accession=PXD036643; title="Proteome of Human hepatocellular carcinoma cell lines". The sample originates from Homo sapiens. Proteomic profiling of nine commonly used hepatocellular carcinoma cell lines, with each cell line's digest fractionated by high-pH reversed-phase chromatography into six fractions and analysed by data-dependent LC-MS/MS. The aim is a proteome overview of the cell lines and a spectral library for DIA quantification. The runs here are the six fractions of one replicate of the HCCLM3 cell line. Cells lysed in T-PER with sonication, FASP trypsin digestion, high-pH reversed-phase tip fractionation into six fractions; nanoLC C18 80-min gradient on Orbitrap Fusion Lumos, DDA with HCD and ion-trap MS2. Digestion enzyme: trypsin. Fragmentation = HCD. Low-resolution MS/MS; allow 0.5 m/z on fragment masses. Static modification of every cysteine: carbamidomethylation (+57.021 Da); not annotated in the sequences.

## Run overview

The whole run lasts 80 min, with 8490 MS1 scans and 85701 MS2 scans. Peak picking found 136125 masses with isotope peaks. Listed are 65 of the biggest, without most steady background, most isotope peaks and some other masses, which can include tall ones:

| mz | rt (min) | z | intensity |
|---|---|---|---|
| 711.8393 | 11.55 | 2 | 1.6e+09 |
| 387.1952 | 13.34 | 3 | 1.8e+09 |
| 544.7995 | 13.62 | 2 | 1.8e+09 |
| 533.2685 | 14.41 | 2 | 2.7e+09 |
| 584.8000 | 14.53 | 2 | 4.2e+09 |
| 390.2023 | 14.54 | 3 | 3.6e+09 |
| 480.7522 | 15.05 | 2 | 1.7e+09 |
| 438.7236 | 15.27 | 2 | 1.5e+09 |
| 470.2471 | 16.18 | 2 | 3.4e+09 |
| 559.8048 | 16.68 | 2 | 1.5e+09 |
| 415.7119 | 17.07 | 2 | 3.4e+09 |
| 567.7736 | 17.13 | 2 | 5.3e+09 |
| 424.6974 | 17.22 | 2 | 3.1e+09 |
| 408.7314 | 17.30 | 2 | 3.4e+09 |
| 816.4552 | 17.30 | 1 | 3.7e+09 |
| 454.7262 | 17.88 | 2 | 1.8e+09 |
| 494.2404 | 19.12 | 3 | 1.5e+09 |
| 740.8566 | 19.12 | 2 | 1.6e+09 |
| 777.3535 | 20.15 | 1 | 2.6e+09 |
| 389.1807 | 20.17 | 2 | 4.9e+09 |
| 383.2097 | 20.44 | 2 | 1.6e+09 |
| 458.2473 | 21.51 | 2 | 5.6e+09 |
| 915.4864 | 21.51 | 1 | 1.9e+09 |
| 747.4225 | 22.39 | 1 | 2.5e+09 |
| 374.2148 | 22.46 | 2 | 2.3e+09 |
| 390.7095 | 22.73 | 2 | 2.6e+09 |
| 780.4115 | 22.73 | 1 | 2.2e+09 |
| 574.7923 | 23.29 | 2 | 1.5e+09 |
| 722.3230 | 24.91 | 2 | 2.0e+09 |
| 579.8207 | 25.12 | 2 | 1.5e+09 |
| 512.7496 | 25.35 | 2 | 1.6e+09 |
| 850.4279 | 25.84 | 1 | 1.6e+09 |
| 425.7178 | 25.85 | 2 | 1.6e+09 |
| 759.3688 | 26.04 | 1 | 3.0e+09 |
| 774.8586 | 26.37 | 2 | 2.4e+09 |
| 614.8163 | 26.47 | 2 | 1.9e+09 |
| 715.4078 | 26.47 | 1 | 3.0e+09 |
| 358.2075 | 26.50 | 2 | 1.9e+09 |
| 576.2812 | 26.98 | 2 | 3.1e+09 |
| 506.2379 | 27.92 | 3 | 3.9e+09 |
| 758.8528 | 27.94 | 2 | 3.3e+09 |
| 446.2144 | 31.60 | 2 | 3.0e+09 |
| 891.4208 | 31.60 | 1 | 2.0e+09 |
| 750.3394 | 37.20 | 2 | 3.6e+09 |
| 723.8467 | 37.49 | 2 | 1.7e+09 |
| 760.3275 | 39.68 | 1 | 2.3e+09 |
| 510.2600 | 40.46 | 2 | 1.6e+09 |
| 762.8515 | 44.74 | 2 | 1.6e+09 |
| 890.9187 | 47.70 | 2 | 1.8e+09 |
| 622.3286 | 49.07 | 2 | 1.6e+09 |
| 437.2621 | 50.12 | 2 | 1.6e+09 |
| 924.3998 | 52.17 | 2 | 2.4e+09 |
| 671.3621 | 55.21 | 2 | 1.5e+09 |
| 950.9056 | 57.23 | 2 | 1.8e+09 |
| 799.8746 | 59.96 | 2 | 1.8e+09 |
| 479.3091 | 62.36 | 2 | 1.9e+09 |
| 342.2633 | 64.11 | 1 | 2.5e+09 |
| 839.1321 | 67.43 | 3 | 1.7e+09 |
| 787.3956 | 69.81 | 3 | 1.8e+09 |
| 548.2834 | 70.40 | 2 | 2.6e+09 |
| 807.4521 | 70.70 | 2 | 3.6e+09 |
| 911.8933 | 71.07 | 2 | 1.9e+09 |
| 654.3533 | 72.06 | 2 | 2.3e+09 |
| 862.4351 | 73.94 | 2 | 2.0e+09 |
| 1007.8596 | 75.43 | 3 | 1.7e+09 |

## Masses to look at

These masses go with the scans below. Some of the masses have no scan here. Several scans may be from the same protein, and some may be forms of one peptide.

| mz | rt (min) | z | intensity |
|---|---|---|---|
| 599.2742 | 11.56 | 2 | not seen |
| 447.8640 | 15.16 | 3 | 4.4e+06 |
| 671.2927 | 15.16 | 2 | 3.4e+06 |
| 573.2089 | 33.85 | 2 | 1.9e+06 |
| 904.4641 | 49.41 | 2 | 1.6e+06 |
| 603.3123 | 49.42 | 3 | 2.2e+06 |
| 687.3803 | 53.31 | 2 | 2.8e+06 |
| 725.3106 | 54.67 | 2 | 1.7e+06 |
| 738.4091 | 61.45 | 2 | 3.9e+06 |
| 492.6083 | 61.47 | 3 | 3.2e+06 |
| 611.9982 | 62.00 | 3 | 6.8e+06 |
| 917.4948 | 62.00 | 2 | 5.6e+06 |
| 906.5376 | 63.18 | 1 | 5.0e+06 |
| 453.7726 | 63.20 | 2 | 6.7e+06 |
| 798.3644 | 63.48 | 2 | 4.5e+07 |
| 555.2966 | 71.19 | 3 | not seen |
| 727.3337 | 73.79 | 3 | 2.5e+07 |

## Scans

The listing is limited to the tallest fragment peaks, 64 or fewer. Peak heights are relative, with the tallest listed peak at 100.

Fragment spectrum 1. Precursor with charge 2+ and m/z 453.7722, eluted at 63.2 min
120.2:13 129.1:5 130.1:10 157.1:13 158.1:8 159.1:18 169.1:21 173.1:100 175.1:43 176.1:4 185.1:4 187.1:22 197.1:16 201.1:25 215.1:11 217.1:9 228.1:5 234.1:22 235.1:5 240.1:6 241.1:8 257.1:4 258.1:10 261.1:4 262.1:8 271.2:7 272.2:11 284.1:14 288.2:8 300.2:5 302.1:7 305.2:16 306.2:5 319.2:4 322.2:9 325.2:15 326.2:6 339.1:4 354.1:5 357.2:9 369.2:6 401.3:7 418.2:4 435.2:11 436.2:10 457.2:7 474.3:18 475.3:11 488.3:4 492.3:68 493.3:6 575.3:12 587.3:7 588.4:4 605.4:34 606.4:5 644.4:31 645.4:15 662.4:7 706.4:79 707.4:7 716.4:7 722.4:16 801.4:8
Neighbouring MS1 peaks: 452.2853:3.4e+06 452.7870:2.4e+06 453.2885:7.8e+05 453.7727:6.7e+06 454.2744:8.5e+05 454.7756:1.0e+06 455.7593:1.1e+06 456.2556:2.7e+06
Candidates:
  SLTLGLFR: 99%
Fragment ions: y1 (175.1) | y2 (322.2) | y3 (435.2) | y4 (492.3) | y5 (605.4) | y6 (706.4) | b2 (201.1) | b3 (302.1) | y1-H2O (157.1) | y2-NH3 (305.2) | y3-NH3 (418.2) | y4-H2O (474.3) | y5-H2O (587.3) | y7-H2O (801.4) | b3-H2O (284.1) | a2 (173.1) | Imm-F (120.2) | y4 13C (493.3) | y5 13C (606.4) | y6 13C (707.4)

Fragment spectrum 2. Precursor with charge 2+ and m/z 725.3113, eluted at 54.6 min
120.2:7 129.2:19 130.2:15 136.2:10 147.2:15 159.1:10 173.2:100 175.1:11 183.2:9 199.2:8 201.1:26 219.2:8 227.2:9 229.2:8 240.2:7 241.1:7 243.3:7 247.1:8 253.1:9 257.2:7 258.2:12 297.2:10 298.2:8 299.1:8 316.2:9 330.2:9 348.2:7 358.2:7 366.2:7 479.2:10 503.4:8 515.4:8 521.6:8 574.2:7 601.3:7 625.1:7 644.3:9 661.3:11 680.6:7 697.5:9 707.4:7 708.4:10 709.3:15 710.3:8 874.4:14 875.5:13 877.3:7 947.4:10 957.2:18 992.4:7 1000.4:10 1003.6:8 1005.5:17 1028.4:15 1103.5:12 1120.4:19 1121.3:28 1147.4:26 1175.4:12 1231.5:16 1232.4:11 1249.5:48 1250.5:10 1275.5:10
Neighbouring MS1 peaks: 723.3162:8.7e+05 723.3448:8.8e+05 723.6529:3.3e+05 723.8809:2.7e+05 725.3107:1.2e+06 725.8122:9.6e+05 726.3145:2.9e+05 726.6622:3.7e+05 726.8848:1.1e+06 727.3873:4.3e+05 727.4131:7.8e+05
Candidates:
  SIEDMTEEAFQK plus a sodium ion in place of a proton (+21.982 Da), site not determined: 90%
Fragment ions: y1 (147.2) | y5 (644.3) | y7 (874.4) | y8 (1005.5) | y8^2 (503.4) | y9 (1120.4) | y10 (1249.5) | b2 (201.1) | b3 (330.2) | b8 (957.2) | b9 (1028.4) | b10 (1175.4) | y1-H2O (129.2) | y2-H2O (257.2) | y2-NH3 (258.2) | y9-NH3 (1103.5) | y10-H2O (1231.5) | b2-H2O (183.2) | a2 (173.2) | a9 (1000.4) | a10 (1147.4) | a11 (1275.5) | Imm-F (120.2) | y10 13C (1250.5)

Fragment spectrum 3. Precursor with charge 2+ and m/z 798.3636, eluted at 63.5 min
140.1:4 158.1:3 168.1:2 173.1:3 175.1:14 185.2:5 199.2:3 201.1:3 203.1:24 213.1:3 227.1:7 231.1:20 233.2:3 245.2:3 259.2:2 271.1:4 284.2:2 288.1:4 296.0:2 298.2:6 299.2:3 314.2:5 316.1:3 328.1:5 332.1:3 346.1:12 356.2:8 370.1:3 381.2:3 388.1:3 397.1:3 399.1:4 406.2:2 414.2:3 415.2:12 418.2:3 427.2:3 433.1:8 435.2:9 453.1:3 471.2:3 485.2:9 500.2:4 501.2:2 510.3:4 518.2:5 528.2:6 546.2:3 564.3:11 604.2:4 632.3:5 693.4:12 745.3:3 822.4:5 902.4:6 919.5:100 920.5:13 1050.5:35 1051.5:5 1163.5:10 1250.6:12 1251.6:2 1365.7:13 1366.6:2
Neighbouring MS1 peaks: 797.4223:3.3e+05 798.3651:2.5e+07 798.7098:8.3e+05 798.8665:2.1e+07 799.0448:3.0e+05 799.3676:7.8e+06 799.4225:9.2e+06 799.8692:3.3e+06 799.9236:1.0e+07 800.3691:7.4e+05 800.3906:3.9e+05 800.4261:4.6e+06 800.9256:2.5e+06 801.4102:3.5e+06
Candidates:
  TEDSLMPEEEFLR: 99%
Fragment ions: y1 (175.1) | y2 (288.1) | y3 (435.2) | y4 (564.3) | y5 (693.4) | y6 (822.4) | y7 (919.5) | y8 (1050.5) | y9 (1163.5) | y10 (1250.6) | y11 (1365.7) | b2 (231.1) | b3 (346.1) | b4 (433.1) | b5 (546.2) | y1-NH3 (158.1) | y2-NH3 (271.1) | y3-NH3 (418.2) | y7-NH3 (902.4) | b2-H2O (213.1) | b3-H2O (328.1) | b4-H2O (415.2) | b5-H2O (528.2) | a2 (203.1) | a5 (518.2) | y7 13C (920.5) | y8 13C (1051.5) | y10 13C (1251.6) | y11 13C (1366.6)

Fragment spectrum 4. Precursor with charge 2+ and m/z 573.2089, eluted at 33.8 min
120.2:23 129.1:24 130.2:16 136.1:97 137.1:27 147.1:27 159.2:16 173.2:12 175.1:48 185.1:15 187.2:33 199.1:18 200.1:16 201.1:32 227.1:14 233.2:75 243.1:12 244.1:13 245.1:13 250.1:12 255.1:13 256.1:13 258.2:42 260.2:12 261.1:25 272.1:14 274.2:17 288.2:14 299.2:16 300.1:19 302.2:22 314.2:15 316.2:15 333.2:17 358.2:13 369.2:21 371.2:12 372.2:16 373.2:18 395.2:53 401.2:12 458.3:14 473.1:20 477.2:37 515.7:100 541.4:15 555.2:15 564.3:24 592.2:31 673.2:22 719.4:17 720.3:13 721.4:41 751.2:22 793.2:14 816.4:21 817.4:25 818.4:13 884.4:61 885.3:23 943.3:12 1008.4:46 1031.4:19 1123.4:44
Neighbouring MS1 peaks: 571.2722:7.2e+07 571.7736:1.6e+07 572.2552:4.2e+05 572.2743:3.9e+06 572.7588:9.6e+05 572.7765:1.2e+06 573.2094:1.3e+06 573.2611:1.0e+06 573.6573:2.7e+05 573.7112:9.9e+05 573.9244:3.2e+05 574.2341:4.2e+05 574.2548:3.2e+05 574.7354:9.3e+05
Candidates:
  DGYDYDGYR plus a sodium ion in place of a proton (+21.982 Da), site not determined: 90%
Fragment ions: y1 (175.1) | y3 (395.2) | y5 (673.2) | y8 (1008.4) | b3 (358.2) | b4 (473.1) | b6 (751.2) | a8 (943.3) | precursor-H2O^2 (564.3) | Imm-Y (136.1)

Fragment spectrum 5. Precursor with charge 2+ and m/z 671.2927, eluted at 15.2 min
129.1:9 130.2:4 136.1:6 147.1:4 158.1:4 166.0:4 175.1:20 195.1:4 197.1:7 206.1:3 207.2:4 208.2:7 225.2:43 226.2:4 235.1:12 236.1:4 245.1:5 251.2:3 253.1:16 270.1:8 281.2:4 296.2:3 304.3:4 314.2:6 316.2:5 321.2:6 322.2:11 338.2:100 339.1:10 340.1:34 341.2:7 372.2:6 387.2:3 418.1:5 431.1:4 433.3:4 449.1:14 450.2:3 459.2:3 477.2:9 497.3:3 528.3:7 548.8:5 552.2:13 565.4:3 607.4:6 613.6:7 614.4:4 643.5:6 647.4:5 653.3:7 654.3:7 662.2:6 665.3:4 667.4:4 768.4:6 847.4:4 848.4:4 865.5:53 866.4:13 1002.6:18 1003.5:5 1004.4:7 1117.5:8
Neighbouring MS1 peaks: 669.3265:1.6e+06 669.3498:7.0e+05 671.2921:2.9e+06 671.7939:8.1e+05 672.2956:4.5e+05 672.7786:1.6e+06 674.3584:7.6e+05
Candidates:
  SHDHPTDVDYR: 99%
Fragment ions: y1 (175.1) | y2 (338.2) | y4 (552.2) | y5 (667.4) | y6 (768.4) | y7 (865.5) | y7^2 (433.3) | y8 (1002.6) | y9 (1117.5) | b2 (225.2) | b3 (340.1) | b4 (477.2) | b9 (1004.4) | y1-NH3 (158.1) | y2-NH3 (321.2) | y7-H2O (847.4) | b2-H2O (207.2) | b3-H2O (322.2) | b4-H2O (459.2) | a2 (197.1) | a4 (449.1) | Imm-Y (136.1) | y7 13C (866.4) | y8 13C (1003.5)

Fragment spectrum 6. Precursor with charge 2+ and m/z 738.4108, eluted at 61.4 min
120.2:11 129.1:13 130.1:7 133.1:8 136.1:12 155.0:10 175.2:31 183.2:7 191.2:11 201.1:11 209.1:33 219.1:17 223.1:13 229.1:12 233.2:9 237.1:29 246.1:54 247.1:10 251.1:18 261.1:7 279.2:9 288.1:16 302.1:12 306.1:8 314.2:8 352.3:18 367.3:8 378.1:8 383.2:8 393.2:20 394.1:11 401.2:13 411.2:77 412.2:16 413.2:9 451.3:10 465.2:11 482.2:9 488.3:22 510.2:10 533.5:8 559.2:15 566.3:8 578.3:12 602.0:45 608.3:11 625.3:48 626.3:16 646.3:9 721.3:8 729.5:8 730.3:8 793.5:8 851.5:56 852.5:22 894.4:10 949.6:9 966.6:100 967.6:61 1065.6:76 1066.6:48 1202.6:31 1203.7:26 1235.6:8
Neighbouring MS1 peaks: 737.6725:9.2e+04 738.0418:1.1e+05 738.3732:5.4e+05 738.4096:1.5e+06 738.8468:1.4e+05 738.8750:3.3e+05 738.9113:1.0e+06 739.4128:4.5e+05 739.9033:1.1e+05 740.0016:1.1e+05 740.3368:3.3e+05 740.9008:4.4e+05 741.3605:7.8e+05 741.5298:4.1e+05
Candidates:
  CLHVDLLHSILR: 99%
Fragment ions: y1 (175.2) | y2 (288.1) | y3 (401.2) | y4 (488.3) | y7 (851.5) | y8 (966.6) | y9 (1065.6) | y9^2 (533.5) | y10 (1202.6) | y10^2 (602.0) | b3 (411.2) | b4 (510.2) | y8-NH3 (949.6) | b3-H2O (393.2) | a1 (133.1) | a2 (246.1) | a3 (383.2) | a4 (482.2) | y5-NH3 or b5-NH3 (608.3) | b5 or y5 (625.3) | precursor-H2O^2 (729.5) | b3 13C (412.2) | y7 13C (852.5) | y8 13C (967.6) | y9 13C (1066.6) | y10 13C (1203.7)

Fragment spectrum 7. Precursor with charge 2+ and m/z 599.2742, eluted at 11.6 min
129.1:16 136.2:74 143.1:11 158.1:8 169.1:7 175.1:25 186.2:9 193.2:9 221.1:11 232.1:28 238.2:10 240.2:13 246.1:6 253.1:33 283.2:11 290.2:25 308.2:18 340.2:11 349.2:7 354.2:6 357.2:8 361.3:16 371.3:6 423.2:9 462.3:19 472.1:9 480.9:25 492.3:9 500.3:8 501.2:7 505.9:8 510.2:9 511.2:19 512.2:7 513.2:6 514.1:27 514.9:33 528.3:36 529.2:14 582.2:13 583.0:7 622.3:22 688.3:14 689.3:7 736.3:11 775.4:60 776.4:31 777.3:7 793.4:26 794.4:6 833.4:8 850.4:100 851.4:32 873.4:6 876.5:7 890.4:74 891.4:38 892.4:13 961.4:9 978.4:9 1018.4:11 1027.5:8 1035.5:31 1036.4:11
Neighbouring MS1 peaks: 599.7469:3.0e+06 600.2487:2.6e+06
Candidates:
  GLHDSCPGQAR: 99%
Fragment ions: y1 (175.1) | y2 (246.1) | y5 (528.3) | y6 (688.3) | y7 (775.4) | y8 (890.4) | y9 (1027.5) | y9^2 (514.1) | b3 (308.2) | b4 (423.2) | b5 (510.2) | y1-NH3 (158.1) | y3-NH3 (357.2) | y5-NH3 (511.2) | y8-NH3 (873.4) | b3-H2O (290.2) | b5-H2O (492.3) | a2 (143.1) | y5-NH3 13C (512.2) | y5 13C (529.2) | y6 13C (689.3) | y7 13C (776.4) | y8 13C (891.4)

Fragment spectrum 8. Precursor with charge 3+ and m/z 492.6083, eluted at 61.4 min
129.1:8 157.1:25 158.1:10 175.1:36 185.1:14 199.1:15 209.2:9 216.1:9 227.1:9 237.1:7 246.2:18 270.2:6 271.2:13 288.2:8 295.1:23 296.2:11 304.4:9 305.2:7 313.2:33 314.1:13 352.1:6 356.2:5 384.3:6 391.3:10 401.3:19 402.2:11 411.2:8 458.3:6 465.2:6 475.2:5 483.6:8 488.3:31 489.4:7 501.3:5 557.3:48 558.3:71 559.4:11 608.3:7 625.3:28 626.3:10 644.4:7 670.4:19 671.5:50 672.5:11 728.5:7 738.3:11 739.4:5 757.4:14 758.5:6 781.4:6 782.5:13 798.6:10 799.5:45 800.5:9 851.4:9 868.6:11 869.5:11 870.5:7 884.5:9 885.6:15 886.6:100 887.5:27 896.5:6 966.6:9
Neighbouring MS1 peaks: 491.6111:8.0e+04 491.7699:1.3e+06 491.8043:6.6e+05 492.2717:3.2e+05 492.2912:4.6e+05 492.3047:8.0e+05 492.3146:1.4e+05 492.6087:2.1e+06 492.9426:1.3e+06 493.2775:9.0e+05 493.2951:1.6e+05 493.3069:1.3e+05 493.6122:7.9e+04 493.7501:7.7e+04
The same neutral mass as scan 6, at another charge and at about the same time. The peaks in common include that scan's b3, y1, y2, y3, y4 and y8.
Candidates:
  CLHVDLLHSILR: 99%
Fragment ions: y1 (175.1) | y2 (288.2) | y3 (401.3) | y4 (488.3) | y8 (966.6) | b3 (411.2) | b6 (738.3) | y1-H2O (157.1) | y2-H2O (270.2) | y2-NH3 (271.2) | y3-NH3 (384.3) | a2 (246.2) | b5^2 or y5^2 (313.2) | b5 or y5 (625.3) | b7 or y7 (851.4) | y4 13C (489.4) | b6 13C (739.4)

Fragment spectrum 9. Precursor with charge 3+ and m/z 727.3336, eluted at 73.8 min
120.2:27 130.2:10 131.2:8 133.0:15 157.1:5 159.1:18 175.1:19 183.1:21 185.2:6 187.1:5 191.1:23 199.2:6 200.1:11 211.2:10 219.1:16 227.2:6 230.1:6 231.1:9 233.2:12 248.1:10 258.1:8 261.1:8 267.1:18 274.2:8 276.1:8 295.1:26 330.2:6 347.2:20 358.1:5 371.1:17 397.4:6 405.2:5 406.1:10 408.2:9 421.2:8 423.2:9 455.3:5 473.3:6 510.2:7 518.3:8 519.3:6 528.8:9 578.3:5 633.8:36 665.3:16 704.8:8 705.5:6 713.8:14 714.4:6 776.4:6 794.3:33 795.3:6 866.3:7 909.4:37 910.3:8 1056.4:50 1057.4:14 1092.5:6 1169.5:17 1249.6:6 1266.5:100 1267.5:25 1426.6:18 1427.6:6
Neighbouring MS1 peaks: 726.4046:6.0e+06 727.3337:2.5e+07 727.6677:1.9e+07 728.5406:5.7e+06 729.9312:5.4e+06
Candidates:
  FAQFFLCPLFDESCKDR: 99%
Fragment ions: y1 (175.1) | y4 (578.3) | y5 (665.3) | y6 (794.3) | y7 (909.4) | y7^2 (455.3) | y8 (1056.4) | y8^2 (528.8) | y9 (1169.5) | y10 (1266.5) | y10^2 (633.8) | y10^3 (423.2) | y11 (1426.6) | y11^2 (713.8) | b2 (219.1) | b3 (347.2) | y1-H2O (157.1) | y6-H2O (776.4) | y10-NH3 (1249.6) | y11-H2O^2 (704.8) | b3-NH3 (330.2) | a2 (191.1) | y6 13C (795.3) | y7 13C (910.3) | y8 13C (1057.4) | y10 13C (1267.5) | y11 13C (1427.6)

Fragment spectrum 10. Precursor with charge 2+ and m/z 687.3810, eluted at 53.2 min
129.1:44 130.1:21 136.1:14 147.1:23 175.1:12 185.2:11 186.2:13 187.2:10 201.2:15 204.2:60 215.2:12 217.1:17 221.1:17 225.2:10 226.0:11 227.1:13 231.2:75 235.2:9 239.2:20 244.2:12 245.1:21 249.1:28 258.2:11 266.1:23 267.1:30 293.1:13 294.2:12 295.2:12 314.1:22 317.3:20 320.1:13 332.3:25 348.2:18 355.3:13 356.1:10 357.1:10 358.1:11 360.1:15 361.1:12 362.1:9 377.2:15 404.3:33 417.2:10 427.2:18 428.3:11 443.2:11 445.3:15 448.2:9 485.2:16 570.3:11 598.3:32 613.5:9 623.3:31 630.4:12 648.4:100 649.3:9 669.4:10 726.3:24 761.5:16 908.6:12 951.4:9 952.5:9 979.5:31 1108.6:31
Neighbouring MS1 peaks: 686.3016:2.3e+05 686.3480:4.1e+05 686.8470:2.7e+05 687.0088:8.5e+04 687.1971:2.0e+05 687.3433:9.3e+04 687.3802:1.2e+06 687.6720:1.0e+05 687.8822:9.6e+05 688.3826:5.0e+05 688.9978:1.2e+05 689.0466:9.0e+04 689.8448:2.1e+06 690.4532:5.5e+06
Candidates:
  KHEAFLPFSLGK: 99%
Fragment ions: y1 (147.1) | y2 (204.2) | y3 (317.3) | y4 (404.3) | y6 (648.4) | y7 (761.5) | y8 (908.6) | y9 (979.5) | y10 (1108.6) | y11^2 (623.3) | b2 (266.1) | b5 (613.5) | b6 (726.3) | y1-H2O (129.1) | y2-H2O (186.2) | b2-NH3 (249.1) | b3-H2O (377.2) | b4-H2O (448.2) | y6 13C (649.3)

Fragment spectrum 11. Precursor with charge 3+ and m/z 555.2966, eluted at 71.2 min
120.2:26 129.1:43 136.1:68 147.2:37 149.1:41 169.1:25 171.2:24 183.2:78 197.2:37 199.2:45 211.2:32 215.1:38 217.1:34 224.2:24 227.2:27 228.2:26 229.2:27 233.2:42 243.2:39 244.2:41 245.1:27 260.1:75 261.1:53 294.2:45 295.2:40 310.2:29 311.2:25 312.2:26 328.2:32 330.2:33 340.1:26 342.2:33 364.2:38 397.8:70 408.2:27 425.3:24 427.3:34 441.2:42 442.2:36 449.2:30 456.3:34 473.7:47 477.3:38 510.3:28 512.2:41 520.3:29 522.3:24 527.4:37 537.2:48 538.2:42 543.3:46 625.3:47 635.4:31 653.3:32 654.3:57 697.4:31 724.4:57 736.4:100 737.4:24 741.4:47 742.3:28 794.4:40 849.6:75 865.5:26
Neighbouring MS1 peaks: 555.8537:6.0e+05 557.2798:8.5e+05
Candidates:
  DLIVMLKDTDMNKK: 75%
Fragment ions: y1 (147.2) | y4 (520.3) | y5 (635.4) | y6 (736.4) | b2 (229.2) | b3 (342.2) | b4 (441.2) | y6 13C (737.4)

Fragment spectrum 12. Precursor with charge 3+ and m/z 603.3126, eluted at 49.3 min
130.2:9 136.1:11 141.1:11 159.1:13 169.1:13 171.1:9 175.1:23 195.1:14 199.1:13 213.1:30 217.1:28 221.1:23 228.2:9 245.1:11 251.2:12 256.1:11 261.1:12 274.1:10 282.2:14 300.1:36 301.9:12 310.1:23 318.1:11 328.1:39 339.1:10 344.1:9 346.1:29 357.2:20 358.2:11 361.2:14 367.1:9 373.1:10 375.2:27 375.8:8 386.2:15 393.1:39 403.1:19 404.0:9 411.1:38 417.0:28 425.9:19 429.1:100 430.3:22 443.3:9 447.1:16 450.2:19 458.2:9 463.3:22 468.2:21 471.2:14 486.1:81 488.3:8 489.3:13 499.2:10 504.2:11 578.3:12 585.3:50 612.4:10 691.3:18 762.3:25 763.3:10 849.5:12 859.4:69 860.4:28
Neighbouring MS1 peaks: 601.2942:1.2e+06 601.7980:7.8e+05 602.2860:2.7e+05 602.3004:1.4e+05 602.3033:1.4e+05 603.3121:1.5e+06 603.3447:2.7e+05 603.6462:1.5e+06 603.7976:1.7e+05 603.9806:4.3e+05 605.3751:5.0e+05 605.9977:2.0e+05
Candidates:
  TFHLLHTVPALDQCR: 99%
Fragment ions: y1 (175.1) | y3 (463.3) | y4 (578.3) | y5 (691.3) | y6 (762.3) | y7 (859.4) | b3 (386.2) | b4 (499.2) | b5 (612.4) | b6^2 (375.2) | b7^2 (425.9) | b11^3 (411.1) | y2-NH3 (318.1) | a2 (221.1) | y6 13C (763.3) | y7 13C (860.4)

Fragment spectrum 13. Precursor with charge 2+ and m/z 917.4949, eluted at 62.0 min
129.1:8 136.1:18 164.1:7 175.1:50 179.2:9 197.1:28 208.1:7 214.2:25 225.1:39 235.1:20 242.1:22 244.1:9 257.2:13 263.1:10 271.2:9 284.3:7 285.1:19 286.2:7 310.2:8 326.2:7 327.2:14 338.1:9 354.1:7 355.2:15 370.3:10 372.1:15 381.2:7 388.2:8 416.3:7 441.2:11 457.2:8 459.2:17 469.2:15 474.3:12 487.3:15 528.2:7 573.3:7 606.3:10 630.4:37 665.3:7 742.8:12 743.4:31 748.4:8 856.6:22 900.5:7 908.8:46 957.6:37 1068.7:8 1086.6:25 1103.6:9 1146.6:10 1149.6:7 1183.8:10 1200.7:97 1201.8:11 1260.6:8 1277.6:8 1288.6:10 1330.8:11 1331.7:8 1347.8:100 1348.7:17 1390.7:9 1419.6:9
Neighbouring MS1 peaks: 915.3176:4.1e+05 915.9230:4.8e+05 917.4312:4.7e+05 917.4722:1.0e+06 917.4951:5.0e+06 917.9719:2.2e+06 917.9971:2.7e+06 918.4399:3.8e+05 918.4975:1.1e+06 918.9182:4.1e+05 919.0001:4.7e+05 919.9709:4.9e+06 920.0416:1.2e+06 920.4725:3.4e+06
Candidates:
  VYSHFNETLLGVSVIR: 99%
Fragment ions: y1 (175.1) | y4 (474.3) | y5 (573.3) | y6 (630.4) | y7 (743.4) | y8 (856.6) | y9 (957.6) | y10 (1086.6) | y11 (1200.7) | y12 (1347.8) | b2 (263.1) | b4 (487.3) | b6 (748.4) | y2-NH3 (271.2) | y3-NH3 (370.3) | y10-H2O (1068.7) | y11-NH3 (1183.8) | y12-NH3 (1330.8) | y12-H2O^2 (665.3) | b4-H2O (469.2) | a2 (235.1) | a4 (459.2) | a5 (606.3) | precursor-H2O^2 (908.8) | Imm-Y (136.1) | y11 13C (1201.8) | y12-NH3 13C (1331.7) | y12 13C (1348.7)

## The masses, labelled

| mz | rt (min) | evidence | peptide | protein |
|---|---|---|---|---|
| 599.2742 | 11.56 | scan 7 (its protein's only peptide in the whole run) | GLHDSCPGQAR | C18orf21 (rests on one peptide) |
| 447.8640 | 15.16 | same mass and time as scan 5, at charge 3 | SHDHPTDVDYR | PES1 |
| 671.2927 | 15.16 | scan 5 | SHDHPTDVDYR | PES1 |
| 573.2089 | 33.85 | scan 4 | DGYDYDGYR + a sodium ion in place of a proton (+21.982 Da) (site open) | SRSF1 |
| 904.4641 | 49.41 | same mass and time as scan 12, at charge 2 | TFHLLHTVPALDQCR | DCAF1 |
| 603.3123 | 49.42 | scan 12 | TFHLLHTVPALDQCR | DCAF1 |
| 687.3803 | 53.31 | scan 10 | KHEAFLPFSLGK | CYP2S1 |
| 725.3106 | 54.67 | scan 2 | SIEDMTEEAFQK with a sodium ion in place of a proton (+21.982 Da); the site is not settled | IDE |
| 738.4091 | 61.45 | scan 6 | CLHVDLLHSILR | ABCC1 |
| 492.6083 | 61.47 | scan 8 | CLHVDLLHSILR | ABCC1 |
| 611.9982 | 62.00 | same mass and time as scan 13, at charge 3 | VYSHFNETLLGVSVIR | ABCC1 |
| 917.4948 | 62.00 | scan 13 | VYSHFNETLLGVSVIR | ABCC1 |
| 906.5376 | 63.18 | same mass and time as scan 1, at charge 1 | SLTLGLFR | ABCC1 |
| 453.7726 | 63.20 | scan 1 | SLTLGLFR | ABCC1 |
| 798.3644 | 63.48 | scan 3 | TEDSLMPEEEFLR | SF3A1 |
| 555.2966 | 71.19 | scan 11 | DLIVMLKDTDMNKK (uncertain) | - |
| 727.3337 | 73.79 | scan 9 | FAQFFLCPLFDESCKDR | IDE |

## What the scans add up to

- Scans 1, 6, 8 and 13: 3 peptides of Multidrug resistance-associated protein 1 (ABCC1, P33527). These scans cover residues 1047-1058, 1151-1166 and 1335-1342 of its 1531 residues.
- Scans 2 and 9: 2 peptides of Insulin-degrading enzyme (IDE, P14735). These scans cover residues 165-181 and 873-884 of its 1019 residues.